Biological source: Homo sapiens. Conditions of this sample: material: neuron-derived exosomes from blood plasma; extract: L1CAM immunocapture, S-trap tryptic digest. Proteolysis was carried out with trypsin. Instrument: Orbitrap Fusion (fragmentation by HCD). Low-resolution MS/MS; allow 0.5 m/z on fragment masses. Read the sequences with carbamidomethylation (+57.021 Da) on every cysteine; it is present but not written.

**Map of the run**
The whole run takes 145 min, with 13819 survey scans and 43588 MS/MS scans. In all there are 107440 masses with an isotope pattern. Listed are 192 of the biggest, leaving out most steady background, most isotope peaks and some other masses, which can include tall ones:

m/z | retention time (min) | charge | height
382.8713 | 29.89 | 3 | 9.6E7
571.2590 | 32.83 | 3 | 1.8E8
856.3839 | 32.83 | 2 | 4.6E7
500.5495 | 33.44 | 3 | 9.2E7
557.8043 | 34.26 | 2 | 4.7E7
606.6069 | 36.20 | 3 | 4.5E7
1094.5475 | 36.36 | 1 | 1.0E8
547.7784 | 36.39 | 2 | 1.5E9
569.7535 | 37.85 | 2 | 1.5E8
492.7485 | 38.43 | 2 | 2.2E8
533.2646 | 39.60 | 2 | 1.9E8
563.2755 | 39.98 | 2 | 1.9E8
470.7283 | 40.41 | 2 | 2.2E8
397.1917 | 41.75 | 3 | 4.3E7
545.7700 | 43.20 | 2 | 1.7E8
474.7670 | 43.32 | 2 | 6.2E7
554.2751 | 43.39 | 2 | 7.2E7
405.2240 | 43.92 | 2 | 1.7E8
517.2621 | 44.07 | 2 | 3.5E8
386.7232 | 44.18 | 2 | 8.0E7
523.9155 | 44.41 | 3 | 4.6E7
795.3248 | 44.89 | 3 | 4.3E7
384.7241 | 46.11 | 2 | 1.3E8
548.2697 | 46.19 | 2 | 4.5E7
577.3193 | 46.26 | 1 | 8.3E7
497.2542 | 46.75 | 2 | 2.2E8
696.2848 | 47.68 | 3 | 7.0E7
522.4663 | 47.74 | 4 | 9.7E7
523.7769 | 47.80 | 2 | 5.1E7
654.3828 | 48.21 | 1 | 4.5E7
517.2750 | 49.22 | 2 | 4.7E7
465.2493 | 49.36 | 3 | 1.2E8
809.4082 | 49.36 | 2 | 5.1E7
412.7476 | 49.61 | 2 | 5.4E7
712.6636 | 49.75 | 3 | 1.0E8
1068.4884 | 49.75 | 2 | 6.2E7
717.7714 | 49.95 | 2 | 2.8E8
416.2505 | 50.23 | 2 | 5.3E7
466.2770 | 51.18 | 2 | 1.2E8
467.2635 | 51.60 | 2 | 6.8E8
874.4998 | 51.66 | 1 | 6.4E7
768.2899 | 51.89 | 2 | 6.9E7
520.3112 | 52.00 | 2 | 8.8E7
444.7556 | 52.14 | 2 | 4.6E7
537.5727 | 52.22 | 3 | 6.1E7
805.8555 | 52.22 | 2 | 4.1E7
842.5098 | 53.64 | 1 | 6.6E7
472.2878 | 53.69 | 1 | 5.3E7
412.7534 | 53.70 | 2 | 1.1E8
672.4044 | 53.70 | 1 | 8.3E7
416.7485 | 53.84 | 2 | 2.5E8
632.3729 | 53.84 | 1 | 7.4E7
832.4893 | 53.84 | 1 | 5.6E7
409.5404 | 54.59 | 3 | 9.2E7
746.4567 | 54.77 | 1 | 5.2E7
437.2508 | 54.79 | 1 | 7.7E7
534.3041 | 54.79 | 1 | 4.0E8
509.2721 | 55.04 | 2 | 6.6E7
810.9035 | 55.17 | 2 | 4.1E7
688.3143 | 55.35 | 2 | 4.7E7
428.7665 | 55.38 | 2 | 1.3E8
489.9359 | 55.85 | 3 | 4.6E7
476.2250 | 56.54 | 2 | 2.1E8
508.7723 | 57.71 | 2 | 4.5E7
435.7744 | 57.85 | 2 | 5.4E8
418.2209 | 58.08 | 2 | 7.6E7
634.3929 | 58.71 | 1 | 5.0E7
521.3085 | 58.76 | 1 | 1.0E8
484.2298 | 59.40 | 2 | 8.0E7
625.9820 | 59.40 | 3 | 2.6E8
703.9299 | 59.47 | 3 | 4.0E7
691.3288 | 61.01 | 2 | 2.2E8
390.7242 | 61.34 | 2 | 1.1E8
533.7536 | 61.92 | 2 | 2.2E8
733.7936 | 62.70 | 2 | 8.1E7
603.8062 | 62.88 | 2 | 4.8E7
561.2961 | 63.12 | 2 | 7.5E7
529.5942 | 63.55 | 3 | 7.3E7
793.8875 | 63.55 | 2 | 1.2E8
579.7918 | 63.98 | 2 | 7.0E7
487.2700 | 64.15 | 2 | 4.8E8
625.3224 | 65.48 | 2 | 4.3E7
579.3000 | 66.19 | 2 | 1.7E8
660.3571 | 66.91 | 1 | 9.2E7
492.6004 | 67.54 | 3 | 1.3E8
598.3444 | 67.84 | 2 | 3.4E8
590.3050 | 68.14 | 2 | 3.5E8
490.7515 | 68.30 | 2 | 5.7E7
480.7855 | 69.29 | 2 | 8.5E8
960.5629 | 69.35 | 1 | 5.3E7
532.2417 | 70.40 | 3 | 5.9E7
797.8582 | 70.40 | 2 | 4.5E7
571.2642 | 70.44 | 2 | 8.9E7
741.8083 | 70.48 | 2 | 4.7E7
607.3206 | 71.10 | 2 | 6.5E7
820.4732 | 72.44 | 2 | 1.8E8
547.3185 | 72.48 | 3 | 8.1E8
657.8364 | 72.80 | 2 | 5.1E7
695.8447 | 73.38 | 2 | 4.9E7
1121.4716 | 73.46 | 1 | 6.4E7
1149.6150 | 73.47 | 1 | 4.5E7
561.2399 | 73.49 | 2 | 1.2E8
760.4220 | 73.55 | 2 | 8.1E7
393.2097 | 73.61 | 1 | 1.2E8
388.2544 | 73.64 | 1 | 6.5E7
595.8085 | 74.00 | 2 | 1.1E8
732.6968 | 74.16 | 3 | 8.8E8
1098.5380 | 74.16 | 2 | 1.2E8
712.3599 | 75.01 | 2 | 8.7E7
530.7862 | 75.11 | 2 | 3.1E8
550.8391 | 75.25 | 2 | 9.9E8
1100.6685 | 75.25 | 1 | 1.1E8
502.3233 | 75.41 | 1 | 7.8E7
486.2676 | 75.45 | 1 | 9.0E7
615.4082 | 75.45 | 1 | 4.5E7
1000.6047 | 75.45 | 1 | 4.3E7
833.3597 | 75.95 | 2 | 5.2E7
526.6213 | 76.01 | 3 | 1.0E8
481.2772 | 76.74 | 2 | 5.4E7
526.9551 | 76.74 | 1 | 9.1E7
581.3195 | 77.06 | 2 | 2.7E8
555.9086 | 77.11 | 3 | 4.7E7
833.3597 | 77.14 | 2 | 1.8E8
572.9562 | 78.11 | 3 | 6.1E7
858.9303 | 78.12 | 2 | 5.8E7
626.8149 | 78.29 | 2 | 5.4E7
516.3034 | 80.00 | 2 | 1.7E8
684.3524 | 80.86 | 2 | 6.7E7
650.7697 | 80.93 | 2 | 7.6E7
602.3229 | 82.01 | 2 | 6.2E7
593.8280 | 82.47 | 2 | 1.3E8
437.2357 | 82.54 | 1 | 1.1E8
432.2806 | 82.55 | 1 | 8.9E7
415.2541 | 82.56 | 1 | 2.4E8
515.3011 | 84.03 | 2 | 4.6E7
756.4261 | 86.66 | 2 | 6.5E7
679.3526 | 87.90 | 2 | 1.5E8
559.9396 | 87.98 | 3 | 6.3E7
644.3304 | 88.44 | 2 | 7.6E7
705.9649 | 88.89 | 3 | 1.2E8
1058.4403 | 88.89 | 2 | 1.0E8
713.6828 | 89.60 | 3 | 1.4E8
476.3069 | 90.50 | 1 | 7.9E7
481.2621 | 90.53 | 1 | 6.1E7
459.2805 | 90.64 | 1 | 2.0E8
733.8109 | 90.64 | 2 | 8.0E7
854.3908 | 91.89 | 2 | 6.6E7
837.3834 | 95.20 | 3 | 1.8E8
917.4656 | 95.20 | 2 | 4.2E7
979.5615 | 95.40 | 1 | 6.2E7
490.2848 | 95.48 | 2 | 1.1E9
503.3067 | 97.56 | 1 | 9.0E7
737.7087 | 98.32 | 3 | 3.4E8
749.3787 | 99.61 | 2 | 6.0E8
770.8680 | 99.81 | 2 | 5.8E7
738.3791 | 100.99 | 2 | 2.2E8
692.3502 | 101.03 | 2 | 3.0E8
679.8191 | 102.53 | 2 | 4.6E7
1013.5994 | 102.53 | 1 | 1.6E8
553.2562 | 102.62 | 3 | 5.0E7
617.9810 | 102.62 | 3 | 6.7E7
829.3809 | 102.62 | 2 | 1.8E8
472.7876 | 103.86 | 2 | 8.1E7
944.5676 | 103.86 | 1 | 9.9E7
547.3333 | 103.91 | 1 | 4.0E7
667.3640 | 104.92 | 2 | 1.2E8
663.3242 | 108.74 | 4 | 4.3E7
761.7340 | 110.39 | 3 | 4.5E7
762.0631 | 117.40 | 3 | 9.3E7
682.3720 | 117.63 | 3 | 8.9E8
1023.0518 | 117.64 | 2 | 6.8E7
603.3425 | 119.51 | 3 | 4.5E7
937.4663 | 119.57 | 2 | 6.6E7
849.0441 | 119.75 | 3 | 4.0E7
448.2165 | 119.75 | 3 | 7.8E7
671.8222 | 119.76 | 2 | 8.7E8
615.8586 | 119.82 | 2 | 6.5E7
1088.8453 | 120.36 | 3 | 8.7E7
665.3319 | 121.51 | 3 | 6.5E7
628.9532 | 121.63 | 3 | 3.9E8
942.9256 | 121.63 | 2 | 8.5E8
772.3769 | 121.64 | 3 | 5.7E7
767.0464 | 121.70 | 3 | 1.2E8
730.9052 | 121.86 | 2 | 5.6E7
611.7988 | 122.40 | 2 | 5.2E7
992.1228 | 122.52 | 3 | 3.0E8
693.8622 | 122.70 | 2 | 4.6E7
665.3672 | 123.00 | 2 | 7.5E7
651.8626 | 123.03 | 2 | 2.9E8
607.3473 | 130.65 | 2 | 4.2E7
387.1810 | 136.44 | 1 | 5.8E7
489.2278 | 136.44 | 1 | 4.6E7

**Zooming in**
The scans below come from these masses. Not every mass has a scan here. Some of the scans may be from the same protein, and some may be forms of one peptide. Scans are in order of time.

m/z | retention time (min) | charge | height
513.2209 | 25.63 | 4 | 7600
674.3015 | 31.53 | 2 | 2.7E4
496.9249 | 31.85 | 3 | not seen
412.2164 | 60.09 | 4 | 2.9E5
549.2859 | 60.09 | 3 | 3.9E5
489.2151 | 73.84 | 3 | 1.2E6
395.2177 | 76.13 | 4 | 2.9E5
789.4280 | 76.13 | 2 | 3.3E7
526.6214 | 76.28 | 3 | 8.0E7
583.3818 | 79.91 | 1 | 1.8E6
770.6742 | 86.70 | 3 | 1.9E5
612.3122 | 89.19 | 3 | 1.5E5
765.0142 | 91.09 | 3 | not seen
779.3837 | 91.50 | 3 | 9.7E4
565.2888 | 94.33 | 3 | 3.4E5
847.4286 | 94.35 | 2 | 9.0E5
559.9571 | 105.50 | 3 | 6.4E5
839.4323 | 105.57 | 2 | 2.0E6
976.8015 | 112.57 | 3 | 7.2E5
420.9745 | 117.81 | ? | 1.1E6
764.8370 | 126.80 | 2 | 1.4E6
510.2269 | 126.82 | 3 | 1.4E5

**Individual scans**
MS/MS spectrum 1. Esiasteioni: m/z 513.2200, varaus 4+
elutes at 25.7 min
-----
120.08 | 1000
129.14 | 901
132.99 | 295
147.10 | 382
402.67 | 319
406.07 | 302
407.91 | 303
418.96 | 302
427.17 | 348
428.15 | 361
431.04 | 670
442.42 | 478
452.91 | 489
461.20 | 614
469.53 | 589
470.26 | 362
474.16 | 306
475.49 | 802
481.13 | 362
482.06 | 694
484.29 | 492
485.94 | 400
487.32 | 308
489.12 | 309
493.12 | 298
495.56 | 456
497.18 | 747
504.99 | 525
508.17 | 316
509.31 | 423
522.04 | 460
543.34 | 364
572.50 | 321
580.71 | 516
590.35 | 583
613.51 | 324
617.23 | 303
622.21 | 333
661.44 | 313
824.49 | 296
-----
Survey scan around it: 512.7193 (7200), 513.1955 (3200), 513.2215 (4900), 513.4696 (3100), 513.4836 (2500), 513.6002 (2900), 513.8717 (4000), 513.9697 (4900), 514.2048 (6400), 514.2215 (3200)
Explained peaks: -
Best match: unidentified

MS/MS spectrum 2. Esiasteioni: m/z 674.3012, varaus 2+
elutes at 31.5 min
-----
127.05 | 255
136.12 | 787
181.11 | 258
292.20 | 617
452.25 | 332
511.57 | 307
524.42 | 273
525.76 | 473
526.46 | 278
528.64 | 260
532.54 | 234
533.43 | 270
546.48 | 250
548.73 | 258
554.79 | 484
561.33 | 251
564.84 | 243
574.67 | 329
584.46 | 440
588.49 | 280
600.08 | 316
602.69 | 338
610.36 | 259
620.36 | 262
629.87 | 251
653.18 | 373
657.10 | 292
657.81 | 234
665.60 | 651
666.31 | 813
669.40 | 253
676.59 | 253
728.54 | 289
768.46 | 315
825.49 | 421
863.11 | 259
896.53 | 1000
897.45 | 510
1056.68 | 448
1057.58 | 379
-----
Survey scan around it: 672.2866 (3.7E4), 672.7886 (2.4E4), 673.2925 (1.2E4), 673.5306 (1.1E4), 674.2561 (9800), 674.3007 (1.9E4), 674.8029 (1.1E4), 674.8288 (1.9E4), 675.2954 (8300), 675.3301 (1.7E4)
Explained peaks:
y4: 511.57
y6: 728.54
y8: 896.53
y9: 1056.68
b2: 292.20
b3: 452.25
b5: 620.36
parent-H2O 2+: 665.60
y8 13C: 897.45
y9 13C: 1057.58
Best match: YQCPAGCLNHK (confidence 90%)

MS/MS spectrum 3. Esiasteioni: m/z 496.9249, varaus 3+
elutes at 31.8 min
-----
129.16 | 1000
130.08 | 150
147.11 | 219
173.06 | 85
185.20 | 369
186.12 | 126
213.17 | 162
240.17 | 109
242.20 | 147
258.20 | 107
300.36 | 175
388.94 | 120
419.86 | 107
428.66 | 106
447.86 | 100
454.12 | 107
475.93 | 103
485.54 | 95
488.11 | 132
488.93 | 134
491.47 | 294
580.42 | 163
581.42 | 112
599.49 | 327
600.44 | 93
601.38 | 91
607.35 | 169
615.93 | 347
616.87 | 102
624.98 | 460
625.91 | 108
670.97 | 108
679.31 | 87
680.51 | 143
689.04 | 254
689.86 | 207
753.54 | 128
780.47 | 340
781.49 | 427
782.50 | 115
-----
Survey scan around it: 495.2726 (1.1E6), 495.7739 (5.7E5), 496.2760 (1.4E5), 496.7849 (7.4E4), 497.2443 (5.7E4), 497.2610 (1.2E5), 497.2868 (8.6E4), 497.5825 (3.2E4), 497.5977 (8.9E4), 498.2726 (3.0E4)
Explained peaks:
y1: 147.11
y11 2+: 680.51
b2: 258.20
b7 2+: 428.66
b8 2+: 485.54
y1-H2O: 129.16
b2-H2O: 240.17
b7-H2O 2+: 419.86
b10 2+ or y10-H2O 2+: 607.35
Best match: EQLNELELLMEK (confidence 45%); none of these (confidence 55%)

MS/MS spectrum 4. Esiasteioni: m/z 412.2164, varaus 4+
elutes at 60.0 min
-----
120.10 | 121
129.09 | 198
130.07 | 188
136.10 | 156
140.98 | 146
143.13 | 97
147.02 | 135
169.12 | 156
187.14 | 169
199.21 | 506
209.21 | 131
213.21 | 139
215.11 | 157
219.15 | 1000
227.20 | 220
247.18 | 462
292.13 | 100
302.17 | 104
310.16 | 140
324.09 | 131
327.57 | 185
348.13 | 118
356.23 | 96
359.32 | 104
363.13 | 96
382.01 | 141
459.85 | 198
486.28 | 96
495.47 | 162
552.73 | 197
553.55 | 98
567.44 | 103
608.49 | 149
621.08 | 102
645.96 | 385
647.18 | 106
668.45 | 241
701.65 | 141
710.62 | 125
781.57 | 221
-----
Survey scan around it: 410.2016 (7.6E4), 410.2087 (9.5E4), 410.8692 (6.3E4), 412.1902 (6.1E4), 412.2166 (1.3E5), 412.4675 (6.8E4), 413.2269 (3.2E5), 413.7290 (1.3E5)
Explained peaks:
y1: 147.02
y4: 567.44
y5: 668.45
y6: 781.57
y7 2+: 459.85
y8 2+: 495.47
y9 2+: 552.73
y11 2+: 645.96
y12 2+: 710.62
b2: 227.20
b3: 356.23
b2-H2O: 209.21
a2: 199.21
immonium Y: 136.10
Best match: LLEGEDAHLTQ(deam)YKK (confidence 95%)

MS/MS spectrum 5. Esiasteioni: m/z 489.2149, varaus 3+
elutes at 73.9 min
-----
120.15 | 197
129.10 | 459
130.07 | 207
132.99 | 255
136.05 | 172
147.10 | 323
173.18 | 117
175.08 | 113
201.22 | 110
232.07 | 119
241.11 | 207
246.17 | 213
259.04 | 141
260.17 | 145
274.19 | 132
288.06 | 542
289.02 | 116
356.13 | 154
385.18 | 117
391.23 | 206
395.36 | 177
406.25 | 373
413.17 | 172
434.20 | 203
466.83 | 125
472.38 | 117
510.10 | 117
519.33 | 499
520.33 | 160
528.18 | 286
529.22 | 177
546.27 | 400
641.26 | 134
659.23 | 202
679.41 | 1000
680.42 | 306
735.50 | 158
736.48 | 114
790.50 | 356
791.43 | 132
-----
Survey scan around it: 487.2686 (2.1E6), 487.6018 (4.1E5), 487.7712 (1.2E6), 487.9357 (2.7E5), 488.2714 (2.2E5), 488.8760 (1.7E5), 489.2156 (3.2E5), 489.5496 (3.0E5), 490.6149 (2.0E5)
Explained peaks:
y1: 147.10
y2: 246.17
y3: 406.25
y4: 519.33
y4 2+: 260.17
y5: 679.41
b2: 259.04
b5: 546.27
b6: 659.23
y1-H2O: 129.10
b2-H2O: 241.11
b3-H2O: 356.13
b4-H2O: 413.17
b5-H2O: 528.18
b6-H2O: 641.26
b7-H2O 2+: 385.18
y4 13C: 520.33
y5 13C: 680.42
Best match: EEDGDLQCLCVK (confidence 99%)

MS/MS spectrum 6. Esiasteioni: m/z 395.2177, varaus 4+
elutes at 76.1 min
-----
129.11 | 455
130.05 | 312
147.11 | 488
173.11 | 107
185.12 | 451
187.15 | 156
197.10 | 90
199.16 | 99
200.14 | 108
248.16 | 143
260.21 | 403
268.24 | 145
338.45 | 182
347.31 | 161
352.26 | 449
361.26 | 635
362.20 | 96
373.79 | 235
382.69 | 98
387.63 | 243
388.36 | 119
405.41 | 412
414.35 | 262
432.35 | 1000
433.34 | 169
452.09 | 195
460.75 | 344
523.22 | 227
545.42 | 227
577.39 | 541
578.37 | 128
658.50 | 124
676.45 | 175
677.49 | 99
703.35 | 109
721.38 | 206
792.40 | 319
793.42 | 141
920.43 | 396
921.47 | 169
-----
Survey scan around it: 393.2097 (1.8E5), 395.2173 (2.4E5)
Explained peaks:
y1: 147.11
y2: 260.21
y3: 361.26
y4: 432.35
y5: 545.42
y6: 658.50
b2: 129.11
b5: 523.22
b7: 721.38
b8: 792.40
b9: 920.43
b9 2+: 460.75
y4-H2O: 414.35
b7-H2O: 703.35
b7-H2O 2+: 352.26
y3 13C: 362.20
y4 13C: 433.34
b8 13C: 793.42
b9 13C: 921.47
Best match: AGPHCPTAQLIATLK (confidence 99%)

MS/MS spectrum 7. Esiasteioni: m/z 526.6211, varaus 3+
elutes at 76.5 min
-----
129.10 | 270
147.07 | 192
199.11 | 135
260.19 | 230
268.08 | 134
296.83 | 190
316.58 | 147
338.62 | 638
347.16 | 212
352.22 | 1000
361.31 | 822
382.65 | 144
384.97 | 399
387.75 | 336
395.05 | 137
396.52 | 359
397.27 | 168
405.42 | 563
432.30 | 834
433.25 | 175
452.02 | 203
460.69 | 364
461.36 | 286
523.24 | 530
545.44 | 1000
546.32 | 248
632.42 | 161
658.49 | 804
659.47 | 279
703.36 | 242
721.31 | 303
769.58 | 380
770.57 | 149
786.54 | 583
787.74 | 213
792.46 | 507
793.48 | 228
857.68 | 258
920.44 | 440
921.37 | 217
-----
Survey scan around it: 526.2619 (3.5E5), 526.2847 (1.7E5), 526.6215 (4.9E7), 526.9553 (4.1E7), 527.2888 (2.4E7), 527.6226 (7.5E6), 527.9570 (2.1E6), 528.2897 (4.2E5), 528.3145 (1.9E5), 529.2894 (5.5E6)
Same neutral mass as scan 6, at another charge and at about the same time. Shared peaks include that scan's b9, b9 2+, y1, y2, y3, y4, y5 and y6.
Explained peaks:
y1: 147.07
y2: 260.19
y3: 361.31
y4: 432.30
y5: 545.44
y6: 658.49
y7: 786.54
y8: 857.68
b2: 129.10
b5: 523.24
b7: 721.31
b8: 792.46
b8 2+: 396.52
b9: 920.44
b9 2+: 460.69
b7-H2O: 703.36
b7-H2O 2+: 352.22
b8-H2O 2+: 387.75
y4 13C: 433.25
y5 13C: 546.32
y6 13C: 659.47
b8 13C: 793.48
b9 13C: 921.37
Best match: AGPHCPTAQLIATLK (confidence 99%)

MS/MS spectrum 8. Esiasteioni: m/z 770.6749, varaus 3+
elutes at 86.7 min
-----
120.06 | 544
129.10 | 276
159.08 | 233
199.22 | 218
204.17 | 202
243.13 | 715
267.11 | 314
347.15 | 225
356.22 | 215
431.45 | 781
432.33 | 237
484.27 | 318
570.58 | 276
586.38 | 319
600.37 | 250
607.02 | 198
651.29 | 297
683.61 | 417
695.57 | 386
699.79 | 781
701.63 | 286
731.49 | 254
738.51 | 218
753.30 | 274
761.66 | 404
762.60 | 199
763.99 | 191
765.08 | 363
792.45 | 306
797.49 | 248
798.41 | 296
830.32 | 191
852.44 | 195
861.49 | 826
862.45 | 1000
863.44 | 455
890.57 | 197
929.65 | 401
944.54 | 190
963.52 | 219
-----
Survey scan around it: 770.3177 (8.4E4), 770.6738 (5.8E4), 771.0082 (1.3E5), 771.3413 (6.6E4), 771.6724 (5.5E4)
Explained peaks:
y2: 204.17
y6: 651.29
y8: 861.49
y8 2+: 431.45
b2: 243.13
b3: 356.22
b4: 484.27
y1-H2O: 129.10
y9-H2O: 944.54
b7 or b15 2+: 830.32
Best match: LELQGCEVN(deam)GCSTPLGM(ox)ENGK (confidence 45%); LELQGCEVNGCSTPLGM(ox)EN(deam)GK (confidence 30%); none of these (confidence 25%)
The site of the modification is ambiguous.

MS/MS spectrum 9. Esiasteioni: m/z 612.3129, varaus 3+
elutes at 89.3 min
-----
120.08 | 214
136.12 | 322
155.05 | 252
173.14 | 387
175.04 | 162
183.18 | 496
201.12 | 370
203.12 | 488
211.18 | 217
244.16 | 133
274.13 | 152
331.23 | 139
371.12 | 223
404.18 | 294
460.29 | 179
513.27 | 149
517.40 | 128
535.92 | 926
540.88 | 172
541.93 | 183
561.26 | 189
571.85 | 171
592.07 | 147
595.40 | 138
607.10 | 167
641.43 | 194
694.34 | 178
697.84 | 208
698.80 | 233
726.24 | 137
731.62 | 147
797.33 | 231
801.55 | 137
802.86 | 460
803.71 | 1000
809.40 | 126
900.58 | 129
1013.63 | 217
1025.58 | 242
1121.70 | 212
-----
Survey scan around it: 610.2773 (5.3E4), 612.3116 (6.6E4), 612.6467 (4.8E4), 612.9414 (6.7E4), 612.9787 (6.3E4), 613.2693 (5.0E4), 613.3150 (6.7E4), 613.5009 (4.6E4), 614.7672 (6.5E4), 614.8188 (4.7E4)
Explained peaks:
y1: 175.04
y3: 331.23
y4: 460.29
y6: 694.34
y7: 809.40
y10: 1121.70
y10 2+: 561.26
y12 2+: 697.84
y14 3+: 535.92
a2: 203.12
y14 2+ or b14 2+: 802.86
immonium Y: 136.12
Best match: VMPICLPSKDYAEVGR (confidence 85%); none of these (confidence 15%)

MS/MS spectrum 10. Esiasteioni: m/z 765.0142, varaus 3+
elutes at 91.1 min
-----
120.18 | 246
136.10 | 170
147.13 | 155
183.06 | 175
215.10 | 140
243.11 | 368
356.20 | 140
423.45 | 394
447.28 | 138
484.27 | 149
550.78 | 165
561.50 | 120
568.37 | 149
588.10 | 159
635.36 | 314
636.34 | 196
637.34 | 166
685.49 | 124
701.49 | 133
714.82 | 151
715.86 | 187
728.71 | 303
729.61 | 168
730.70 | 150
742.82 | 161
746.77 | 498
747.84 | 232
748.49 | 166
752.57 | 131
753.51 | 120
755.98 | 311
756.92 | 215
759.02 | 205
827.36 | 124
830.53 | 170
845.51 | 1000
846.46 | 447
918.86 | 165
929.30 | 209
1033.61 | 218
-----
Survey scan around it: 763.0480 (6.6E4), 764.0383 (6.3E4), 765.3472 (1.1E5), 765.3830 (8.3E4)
Explained peaks:
y1: 147.13
y4: 447.28
y6: 635.36
y7: 748.49
y8: 845.51
y8 2+: 423.45
y10: 1033.61
b2: 243.11
b3: 356.20
b4: 484.27
b6: 701.49
b7: 830.53
b10 2+: 550.78
b13-H2O 2+: 715.86
y8 13C: 846.46
Best match: LELQGCEVNGCSTPLGMENGK (confidence 99%)

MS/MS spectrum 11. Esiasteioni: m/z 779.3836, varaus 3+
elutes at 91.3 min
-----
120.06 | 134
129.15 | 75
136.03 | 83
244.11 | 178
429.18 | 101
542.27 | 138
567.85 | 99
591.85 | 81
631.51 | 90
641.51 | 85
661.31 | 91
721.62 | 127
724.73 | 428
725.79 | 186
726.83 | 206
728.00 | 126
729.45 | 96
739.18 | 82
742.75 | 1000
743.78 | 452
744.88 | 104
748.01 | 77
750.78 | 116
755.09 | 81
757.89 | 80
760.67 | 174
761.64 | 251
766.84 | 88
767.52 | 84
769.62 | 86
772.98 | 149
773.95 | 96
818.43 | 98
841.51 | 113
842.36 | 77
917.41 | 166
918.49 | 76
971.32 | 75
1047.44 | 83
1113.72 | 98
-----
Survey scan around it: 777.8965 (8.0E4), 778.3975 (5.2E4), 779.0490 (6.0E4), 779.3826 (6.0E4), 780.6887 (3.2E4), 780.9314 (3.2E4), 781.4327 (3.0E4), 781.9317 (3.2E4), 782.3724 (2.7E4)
Explained peaks: -
Best match: no peptide assigned

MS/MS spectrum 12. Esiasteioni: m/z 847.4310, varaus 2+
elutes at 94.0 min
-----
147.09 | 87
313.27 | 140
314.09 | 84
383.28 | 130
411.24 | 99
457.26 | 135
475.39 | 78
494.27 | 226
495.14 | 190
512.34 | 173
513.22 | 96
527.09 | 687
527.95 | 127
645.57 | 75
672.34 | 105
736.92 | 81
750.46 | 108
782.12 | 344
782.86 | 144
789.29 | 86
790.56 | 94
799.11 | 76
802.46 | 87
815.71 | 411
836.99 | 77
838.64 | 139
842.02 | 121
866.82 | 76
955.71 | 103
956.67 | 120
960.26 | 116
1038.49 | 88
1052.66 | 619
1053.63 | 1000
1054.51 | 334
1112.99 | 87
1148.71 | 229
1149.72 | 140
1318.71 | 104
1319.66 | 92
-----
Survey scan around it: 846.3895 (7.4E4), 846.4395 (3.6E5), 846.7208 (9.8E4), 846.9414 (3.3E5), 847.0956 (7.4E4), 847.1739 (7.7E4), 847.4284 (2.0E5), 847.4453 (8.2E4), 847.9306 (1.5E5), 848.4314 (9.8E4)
Explained peaks:
y1: 147.09
y4: 475.39
y7: 790.56
y11: 1148.71
y13: 1318.71
y15 2+: 782.12
y4-H2O: 457.26
parent-H2O 2+: 838.64
y11 13C: 1149.72
y13 13C: 1319.66
Best match: MPM(ox)GLSTGIISDSQIK (confidence 75%); M(ox)PMGLSTGIISDSQIK (confidence 15%)
The site of the modification is ambiguous.

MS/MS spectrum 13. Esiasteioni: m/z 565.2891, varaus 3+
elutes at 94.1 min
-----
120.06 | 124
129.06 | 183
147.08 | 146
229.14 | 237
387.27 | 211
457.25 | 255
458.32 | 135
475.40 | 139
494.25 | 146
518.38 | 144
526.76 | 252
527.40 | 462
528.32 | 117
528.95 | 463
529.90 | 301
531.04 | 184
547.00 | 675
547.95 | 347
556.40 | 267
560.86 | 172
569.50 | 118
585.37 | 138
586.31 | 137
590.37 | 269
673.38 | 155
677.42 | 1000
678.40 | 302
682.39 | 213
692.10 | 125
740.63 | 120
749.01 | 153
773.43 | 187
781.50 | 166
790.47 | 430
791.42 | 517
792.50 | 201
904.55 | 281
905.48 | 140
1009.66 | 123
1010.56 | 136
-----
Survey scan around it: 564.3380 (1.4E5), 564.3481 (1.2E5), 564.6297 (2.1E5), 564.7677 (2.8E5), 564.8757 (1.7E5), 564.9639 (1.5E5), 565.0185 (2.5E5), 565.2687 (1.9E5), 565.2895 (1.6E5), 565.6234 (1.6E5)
Explained peaks:
y1: 147.08
y4: 475.40
y5: 590.37
y6: 677.42
y7: 790.47
b2: 229.14
b8: 791.42
b9: 904.55
y1-H2O: 129.06
y4-H2O: 457.25
b8-H2O 2+: 387.27
y6 13C: 678.40
b8 13C: 792.50
b9 13C: 905.48
Best match: MPM(ox)GLSTGIISDSQIK (confidence 90%); M(ox)PMGLSTGIISDSQIK (confidence 10%)
The site of the modification is ambiguous.

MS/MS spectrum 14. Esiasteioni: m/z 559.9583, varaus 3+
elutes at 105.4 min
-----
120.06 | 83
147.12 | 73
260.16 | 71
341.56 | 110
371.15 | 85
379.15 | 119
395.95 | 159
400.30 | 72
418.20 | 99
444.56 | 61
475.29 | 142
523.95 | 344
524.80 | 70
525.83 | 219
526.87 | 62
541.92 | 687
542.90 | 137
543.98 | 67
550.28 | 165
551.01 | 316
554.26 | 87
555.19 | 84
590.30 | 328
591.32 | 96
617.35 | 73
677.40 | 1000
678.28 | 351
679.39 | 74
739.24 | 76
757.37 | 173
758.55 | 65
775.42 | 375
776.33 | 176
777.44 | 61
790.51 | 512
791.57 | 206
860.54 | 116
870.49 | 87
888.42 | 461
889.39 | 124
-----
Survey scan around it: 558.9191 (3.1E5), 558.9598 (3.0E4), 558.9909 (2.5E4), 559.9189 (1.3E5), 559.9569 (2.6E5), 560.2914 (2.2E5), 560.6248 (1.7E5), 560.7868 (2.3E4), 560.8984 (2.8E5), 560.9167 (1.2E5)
Against scan 13, the neutral mass is about 15.99 Da lighter. Shared peaks include scan 13's y1, y4, y5, y6 and y7. Moved by the same mass: that scan's b8 to 775.42, b9 to 888.42.
Explained peaks:
y1: 147.12
y2: 260.16
y4: 475.29
y5: 590.30
y6: 677.40
y7: 790.51
y7 2+: 395.95
b6: 617.35
b8: 775.42
b9: 888.42
b8-H2O 2+: 379.15
b9-H2O: 870.49
b8-H2O or b15-H2O 2+: 757.37
parent-H2O 3+: 554.26
y5 13C: 591.32
y6 13C: 678.28
b8 13C: 776.33
y7 13C: 791.57
b9 13C: 889.39
Best match: MPMGLSTGIISDSQIK (confidence 99%)

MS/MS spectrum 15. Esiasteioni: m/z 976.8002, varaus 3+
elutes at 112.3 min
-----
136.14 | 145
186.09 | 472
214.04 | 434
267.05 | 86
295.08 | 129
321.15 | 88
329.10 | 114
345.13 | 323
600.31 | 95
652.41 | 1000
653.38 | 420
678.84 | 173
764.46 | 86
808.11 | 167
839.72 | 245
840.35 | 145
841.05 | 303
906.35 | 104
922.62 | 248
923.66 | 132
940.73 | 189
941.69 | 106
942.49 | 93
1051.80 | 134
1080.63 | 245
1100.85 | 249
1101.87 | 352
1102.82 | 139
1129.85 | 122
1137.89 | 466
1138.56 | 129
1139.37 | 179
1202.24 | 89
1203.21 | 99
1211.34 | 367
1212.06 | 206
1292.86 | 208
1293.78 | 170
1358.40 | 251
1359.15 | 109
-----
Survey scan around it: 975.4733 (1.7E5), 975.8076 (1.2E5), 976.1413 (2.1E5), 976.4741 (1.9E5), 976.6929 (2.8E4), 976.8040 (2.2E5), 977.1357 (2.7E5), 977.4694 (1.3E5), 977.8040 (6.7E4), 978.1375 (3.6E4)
Explained peaks:
y6: 652.41
y13 2+: 764.46
y19 2+: 1051.80
y20 2+: 1080.63
y21 2+: 1137.89
y22 2+: 1211.34
y24 2+: 1358.40
b2: 214.04
y22-H2O 2+: 1202.24
a2: 186.09
y3 or b3: 345.13
b20 2+ or y10-H2O: 1139.37
y23 2+ or b23 2+: 1292.86
immonium Y: 136.14
y6 13C: 653.38
Best match: NVMYFNGNSDASTIKEN(deam)QFDPPIVAR (confidence 35%); NVMYFNGNSDASTIKENQ(deam)FDPPIVAR (confidence 15%); NVMYFNGN(deam)SDASTIKENQFDPPIVAR (confidence 10%); NVMYFN(deam)GNSDASTIKENQFDPPIVAR (confidence 10%); none of these (confidence 30%)
The site of the modification is ambiguous.

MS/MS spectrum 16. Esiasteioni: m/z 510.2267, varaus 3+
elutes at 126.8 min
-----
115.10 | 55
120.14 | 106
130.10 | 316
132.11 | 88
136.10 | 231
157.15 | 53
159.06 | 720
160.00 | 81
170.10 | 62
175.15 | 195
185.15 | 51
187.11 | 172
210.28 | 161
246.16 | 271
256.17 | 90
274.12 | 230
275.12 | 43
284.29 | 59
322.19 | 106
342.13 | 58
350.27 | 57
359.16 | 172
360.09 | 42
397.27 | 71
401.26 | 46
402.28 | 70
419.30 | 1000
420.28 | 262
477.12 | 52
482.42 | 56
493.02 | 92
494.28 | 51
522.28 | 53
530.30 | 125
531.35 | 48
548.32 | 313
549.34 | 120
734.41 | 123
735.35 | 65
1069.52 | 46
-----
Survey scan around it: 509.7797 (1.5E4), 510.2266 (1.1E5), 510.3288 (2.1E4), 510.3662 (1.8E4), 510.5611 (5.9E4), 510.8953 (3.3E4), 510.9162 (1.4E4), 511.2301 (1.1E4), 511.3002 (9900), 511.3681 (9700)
Explained peaks:
y1: 175.15
y2: 322.19
y3: 419.30
y3 2+: 210.28
y4: 548.32
y5: 734.41
y8: 1069.52
b2: 274.12
y1-H2O: 157.15
y3-H2O: 401.26
y3-NH3: 402.28
y4-H2O: 530.30
b2-H2O: 256.17
b7-H2O 2+: 482.42
a2: 246.16
y5-NH3 2+ or y5-H2O 2+: 359.16
immonium F: 120.14
immonium Y: 136.10
immonium W: 159.06
y3 13C: 420.28
y4 13C: 549.34
y5 13C: 735.35
Best match: SWWGDYWEPFR (confidence 98%)

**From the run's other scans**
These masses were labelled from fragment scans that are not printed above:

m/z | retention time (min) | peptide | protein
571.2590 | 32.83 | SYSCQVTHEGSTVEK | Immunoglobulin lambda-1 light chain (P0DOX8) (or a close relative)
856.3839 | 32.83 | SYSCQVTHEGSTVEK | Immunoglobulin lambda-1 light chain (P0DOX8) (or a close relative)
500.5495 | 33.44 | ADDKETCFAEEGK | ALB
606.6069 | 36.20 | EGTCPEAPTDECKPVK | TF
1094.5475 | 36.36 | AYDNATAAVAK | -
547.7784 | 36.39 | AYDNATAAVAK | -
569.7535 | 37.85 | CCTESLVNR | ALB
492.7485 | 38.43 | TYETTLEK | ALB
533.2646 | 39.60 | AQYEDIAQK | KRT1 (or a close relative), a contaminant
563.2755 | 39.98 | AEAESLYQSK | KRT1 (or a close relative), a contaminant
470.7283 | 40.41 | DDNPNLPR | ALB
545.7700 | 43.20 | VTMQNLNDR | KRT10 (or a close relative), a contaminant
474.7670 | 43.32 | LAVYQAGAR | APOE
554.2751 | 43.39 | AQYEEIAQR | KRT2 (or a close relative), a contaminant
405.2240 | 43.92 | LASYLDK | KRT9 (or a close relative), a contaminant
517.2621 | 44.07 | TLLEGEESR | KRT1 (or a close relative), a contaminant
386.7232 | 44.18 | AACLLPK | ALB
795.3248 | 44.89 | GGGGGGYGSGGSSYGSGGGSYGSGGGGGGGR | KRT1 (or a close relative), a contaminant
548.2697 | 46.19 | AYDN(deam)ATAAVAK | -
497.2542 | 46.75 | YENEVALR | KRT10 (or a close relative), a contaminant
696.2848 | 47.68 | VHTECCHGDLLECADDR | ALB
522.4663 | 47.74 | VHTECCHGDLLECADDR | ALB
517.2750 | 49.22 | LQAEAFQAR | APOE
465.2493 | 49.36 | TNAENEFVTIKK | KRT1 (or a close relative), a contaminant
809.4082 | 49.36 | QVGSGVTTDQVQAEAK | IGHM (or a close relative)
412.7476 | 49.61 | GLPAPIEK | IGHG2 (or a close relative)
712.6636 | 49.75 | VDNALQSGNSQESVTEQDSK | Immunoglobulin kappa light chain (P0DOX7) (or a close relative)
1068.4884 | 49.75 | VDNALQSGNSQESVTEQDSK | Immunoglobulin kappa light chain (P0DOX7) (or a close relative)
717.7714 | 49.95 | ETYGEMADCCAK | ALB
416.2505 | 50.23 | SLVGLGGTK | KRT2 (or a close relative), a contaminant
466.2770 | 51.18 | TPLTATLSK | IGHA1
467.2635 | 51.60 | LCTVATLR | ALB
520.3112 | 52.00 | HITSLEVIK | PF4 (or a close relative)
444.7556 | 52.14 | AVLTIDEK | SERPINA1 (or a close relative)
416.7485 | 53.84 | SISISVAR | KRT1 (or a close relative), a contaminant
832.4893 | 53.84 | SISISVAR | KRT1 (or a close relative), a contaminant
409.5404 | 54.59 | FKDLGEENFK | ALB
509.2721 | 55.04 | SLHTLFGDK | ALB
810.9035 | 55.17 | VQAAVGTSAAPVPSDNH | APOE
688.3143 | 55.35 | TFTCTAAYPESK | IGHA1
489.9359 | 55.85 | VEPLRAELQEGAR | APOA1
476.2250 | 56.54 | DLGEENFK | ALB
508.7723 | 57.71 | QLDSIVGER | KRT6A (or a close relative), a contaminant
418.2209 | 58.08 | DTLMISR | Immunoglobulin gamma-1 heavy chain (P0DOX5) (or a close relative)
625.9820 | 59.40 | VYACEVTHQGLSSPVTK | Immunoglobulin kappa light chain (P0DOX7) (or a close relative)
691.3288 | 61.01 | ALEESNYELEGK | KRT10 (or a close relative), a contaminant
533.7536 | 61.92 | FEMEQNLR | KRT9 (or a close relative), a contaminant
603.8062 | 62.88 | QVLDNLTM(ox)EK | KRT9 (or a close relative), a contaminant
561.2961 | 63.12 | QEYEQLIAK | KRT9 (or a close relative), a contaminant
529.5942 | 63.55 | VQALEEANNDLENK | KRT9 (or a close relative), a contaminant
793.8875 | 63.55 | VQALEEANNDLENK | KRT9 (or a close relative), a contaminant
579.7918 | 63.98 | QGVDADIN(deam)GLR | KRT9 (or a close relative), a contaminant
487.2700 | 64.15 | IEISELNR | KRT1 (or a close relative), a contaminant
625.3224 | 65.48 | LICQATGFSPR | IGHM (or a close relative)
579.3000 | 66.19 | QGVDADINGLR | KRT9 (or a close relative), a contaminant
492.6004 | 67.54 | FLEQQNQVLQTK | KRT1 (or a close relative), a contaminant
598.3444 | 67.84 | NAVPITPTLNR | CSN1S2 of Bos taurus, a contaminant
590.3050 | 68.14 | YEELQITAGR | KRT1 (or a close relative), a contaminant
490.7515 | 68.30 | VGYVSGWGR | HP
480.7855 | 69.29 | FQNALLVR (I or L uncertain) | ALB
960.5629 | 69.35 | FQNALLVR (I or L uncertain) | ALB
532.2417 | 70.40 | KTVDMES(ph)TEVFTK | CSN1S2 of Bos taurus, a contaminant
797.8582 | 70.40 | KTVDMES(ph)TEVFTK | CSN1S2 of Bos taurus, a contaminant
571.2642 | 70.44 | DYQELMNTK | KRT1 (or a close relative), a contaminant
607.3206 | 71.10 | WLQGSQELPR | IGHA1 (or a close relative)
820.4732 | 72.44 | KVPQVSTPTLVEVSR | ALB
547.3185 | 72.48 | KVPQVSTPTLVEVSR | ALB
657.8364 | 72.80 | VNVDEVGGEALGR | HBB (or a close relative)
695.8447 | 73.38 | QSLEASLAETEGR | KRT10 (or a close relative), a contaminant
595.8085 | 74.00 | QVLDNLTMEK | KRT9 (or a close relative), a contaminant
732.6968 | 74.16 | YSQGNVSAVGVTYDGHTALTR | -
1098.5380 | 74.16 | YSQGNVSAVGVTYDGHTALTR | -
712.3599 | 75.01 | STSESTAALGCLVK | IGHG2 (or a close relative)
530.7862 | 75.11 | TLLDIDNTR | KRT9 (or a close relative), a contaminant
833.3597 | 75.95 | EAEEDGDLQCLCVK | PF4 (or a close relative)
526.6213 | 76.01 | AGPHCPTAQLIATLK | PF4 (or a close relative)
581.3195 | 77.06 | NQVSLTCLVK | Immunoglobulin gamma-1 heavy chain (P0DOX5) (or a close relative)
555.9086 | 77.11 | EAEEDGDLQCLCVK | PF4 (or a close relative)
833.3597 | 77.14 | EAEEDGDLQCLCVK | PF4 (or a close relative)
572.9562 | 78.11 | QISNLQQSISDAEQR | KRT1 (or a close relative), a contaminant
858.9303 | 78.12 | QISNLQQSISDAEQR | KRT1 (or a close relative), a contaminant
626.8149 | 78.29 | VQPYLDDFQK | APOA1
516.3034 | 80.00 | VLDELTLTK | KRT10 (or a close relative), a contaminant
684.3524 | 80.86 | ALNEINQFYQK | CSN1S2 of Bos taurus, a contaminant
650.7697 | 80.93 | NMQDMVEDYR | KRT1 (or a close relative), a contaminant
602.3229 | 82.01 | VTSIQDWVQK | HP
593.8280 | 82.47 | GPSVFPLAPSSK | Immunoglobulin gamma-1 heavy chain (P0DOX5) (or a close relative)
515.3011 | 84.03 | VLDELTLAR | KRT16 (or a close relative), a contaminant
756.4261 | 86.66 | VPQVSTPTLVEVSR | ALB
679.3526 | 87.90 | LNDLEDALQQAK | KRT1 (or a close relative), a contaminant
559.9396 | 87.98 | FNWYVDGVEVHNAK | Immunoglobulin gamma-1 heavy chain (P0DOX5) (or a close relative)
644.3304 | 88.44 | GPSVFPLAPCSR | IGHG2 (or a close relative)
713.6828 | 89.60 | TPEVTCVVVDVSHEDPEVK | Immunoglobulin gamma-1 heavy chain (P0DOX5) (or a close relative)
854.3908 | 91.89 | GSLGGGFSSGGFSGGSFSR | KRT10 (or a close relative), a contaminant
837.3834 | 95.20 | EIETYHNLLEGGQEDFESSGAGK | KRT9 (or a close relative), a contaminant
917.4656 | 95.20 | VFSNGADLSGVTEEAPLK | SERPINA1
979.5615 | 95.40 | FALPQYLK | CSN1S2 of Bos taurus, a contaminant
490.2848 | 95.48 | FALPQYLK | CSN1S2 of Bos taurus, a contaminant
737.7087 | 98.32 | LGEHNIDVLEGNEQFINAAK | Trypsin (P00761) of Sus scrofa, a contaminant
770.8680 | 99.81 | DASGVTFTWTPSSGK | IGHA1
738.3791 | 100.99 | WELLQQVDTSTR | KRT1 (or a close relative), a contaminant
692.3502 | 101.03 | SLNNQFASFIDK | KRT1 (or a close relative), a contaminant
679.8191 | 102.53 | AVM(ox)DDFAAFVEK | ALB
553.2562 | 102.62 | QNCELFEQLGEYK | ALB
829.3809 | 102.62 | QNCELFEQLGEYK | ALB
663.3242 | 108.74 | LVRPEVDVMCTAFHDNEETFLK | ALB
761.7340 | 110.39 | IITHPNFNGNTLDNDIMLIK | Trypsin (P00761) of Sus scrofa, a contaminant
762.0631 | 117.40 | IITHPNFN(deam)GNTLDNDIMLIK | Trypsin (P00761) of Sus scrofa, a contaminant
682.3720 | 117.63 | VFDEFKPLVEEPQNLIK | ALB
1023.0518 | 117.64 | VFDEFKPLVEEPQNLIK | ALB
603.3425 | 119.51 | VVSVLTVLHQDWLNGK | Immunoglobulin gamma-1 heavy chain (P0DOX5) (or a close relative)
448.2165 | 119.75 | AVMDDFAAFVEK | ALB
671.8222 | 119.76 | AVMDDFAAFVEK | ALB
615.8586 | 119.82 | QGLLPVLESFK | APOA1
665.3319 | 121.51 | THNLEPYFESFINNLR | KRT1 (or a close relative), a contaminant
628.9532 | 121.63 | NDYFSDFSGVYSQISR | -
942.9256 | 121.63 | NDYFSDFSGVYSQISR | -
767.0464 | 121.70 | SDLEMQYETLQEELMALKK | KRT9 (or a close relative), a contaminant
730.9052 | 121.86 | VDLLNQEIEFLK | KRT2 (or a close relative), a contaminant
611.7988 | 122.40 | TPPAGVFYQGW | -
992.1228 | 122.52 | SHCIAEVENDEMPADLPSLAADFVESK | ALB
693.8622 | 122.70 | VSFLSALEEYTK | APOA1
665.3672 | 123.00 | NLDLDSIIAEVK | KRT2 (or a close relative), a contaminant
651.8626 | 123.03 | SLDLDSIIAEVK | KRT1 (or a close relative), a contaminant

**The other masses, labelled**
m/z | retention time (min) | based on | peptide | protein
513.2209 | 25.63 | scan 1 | unlabelled | -
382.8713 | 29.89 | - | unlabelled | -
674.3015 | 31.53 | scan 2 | YQCPAGCLNHK | CRISPLD2
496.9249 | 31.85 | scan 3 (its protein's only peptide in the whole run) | EQLNELELLMEK (only a guess) | DNA2, if the peptide is right (rests on one peptide)
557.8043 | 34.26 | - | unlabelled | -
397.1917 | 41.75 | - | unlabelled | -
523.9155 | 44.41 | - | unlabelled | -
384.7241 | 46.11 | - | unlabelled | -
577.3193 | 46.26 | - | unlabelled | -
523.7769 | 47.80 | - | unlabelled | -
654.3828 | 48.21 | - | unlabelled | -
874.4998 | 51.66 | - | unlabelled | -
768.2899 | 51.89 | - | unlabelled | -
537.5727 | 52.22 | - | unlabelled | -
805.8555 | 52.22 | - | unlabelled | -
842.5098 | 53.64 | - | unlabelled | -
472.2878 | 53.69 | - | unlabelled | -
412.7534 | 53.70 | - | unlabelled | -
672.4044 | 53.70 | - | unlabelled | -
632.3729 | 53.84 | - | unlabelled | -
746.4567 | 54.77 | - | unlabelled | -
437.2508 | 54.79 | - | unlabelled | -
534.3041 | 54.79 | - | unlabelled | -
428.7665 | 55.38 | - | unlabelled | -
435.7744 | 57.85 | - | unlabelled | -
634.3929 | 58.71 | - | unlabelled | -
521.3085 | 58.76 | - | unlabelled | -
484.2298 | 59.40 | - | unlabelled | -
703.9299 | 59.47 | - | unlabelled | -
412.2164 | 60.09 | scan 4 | LLEGEDAHLTQ(deam)YKK | KRT17 (or a close relative), a contaminant
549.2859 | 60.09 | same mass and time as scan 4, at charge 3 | LLEGEDAHLTQ(deam)YKK | KRT17 (or a close relative), a contaminant
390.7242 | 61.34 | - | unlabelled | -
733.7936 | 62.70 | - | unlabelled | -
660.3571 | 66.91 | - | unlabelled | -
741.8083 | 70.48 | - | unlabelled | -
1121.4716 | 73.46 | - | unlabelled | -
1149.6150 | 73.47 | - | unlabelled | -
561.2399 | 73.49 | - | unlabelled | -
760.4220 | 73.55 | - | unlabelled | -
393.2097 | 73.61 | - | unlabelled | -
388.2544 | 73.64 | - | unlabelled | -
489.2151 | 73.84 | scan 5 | EEDGDLQCLCVK | PF4 (or a close relative)
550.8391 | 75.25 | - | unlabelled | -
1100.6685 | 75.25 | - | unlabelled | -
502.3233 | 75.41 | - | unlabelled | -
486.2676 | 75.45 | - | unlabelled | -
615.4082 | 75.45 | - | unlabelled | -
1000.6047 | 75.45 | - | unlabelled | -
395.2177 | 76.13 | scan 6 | AGPHCPTAQLIATLK | PF4 (or a close relative)
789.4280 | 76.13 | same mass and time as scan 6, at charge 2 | AGPHCPTAQLIATLK | PF4 (or a close relative)
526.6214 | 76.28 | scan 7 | AGPHCPTAQLIATLK | PF4 (or a close relative)
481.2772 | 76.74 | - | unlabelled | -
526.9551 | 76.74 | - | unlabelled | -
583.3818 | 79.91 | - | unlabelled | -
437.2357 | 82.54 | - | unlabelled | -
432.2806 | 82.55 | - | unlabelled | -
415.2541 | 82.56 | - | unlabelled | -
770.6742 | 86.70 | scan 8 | LELQGCEVN(deam)GCSTPLGM(ox)ENGK (only a guess) | F5, if the peptide is right
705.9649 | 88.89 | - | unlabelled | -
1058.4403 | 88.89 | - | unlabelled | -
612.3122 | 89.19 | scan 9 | VMPICLPSKDYAEVGR | HP
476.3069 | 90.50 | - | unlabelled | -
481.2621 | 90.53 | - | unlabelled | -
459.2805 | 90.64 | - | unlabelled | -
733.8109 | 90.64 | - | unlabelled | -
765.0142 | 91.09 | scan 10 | LELQGCEVNGCSTPLGMENGK | F5
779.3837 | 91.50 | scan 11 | unlabelled | -
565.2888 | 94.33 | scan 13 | MPM(ox)GLSTGIISDSQIK (site uncertain) | F5
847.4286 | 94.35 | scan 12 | MPM(ox)GLSTGIISDSQIK (site uncertain) | F5
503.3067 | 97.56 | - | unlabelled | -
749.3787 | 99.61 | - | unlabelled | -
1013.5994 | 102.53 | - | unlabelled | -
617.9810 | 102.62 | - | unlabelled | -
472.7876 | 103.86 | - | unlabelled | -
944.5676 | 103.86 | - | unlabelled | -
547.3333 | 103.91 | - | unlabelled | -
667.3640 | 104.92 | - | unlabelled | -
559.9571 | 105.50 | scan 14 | MPMGLSTGIISDSQIK | F5
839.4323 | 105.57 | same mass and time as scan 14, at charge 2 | MPMGLSTGIISDSQIK | F5
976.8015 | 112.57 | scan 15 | NVMYFNGNSDASTIKEN(deam)QFDPPIVAR (only a guess) | F5, if the peptide is right
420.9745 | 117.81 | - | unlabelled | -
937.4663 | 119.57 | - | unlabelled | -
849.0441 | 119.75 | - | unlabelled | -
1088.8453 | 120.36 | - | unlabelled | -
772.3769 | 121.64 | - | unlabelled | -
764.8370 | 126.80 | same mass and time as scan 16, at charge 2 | SWWGDYWEPFR | F5
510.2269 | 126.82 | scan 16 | SWWGDYWEPFR | F5
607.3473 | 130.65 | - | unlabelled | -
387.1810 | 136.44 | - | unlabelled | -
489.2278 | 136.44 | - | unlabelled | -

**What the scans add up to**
- Scans 5, 6 and 7: 2 peptides of Platelet factor 4 (PF4, P02776). These scans cover residues 34-45 and 63-77 of its 101 residues. Each could also come from a close relative.
- Scans 10, 12, 13, 14 and 16: 3 peptides of Coagulation factor V (F5, P12259). These scans cover residues 1909-1924, 2056-2076 and 2090-2100 of its 2224 residues. Scans 8 and 15 may belong here too.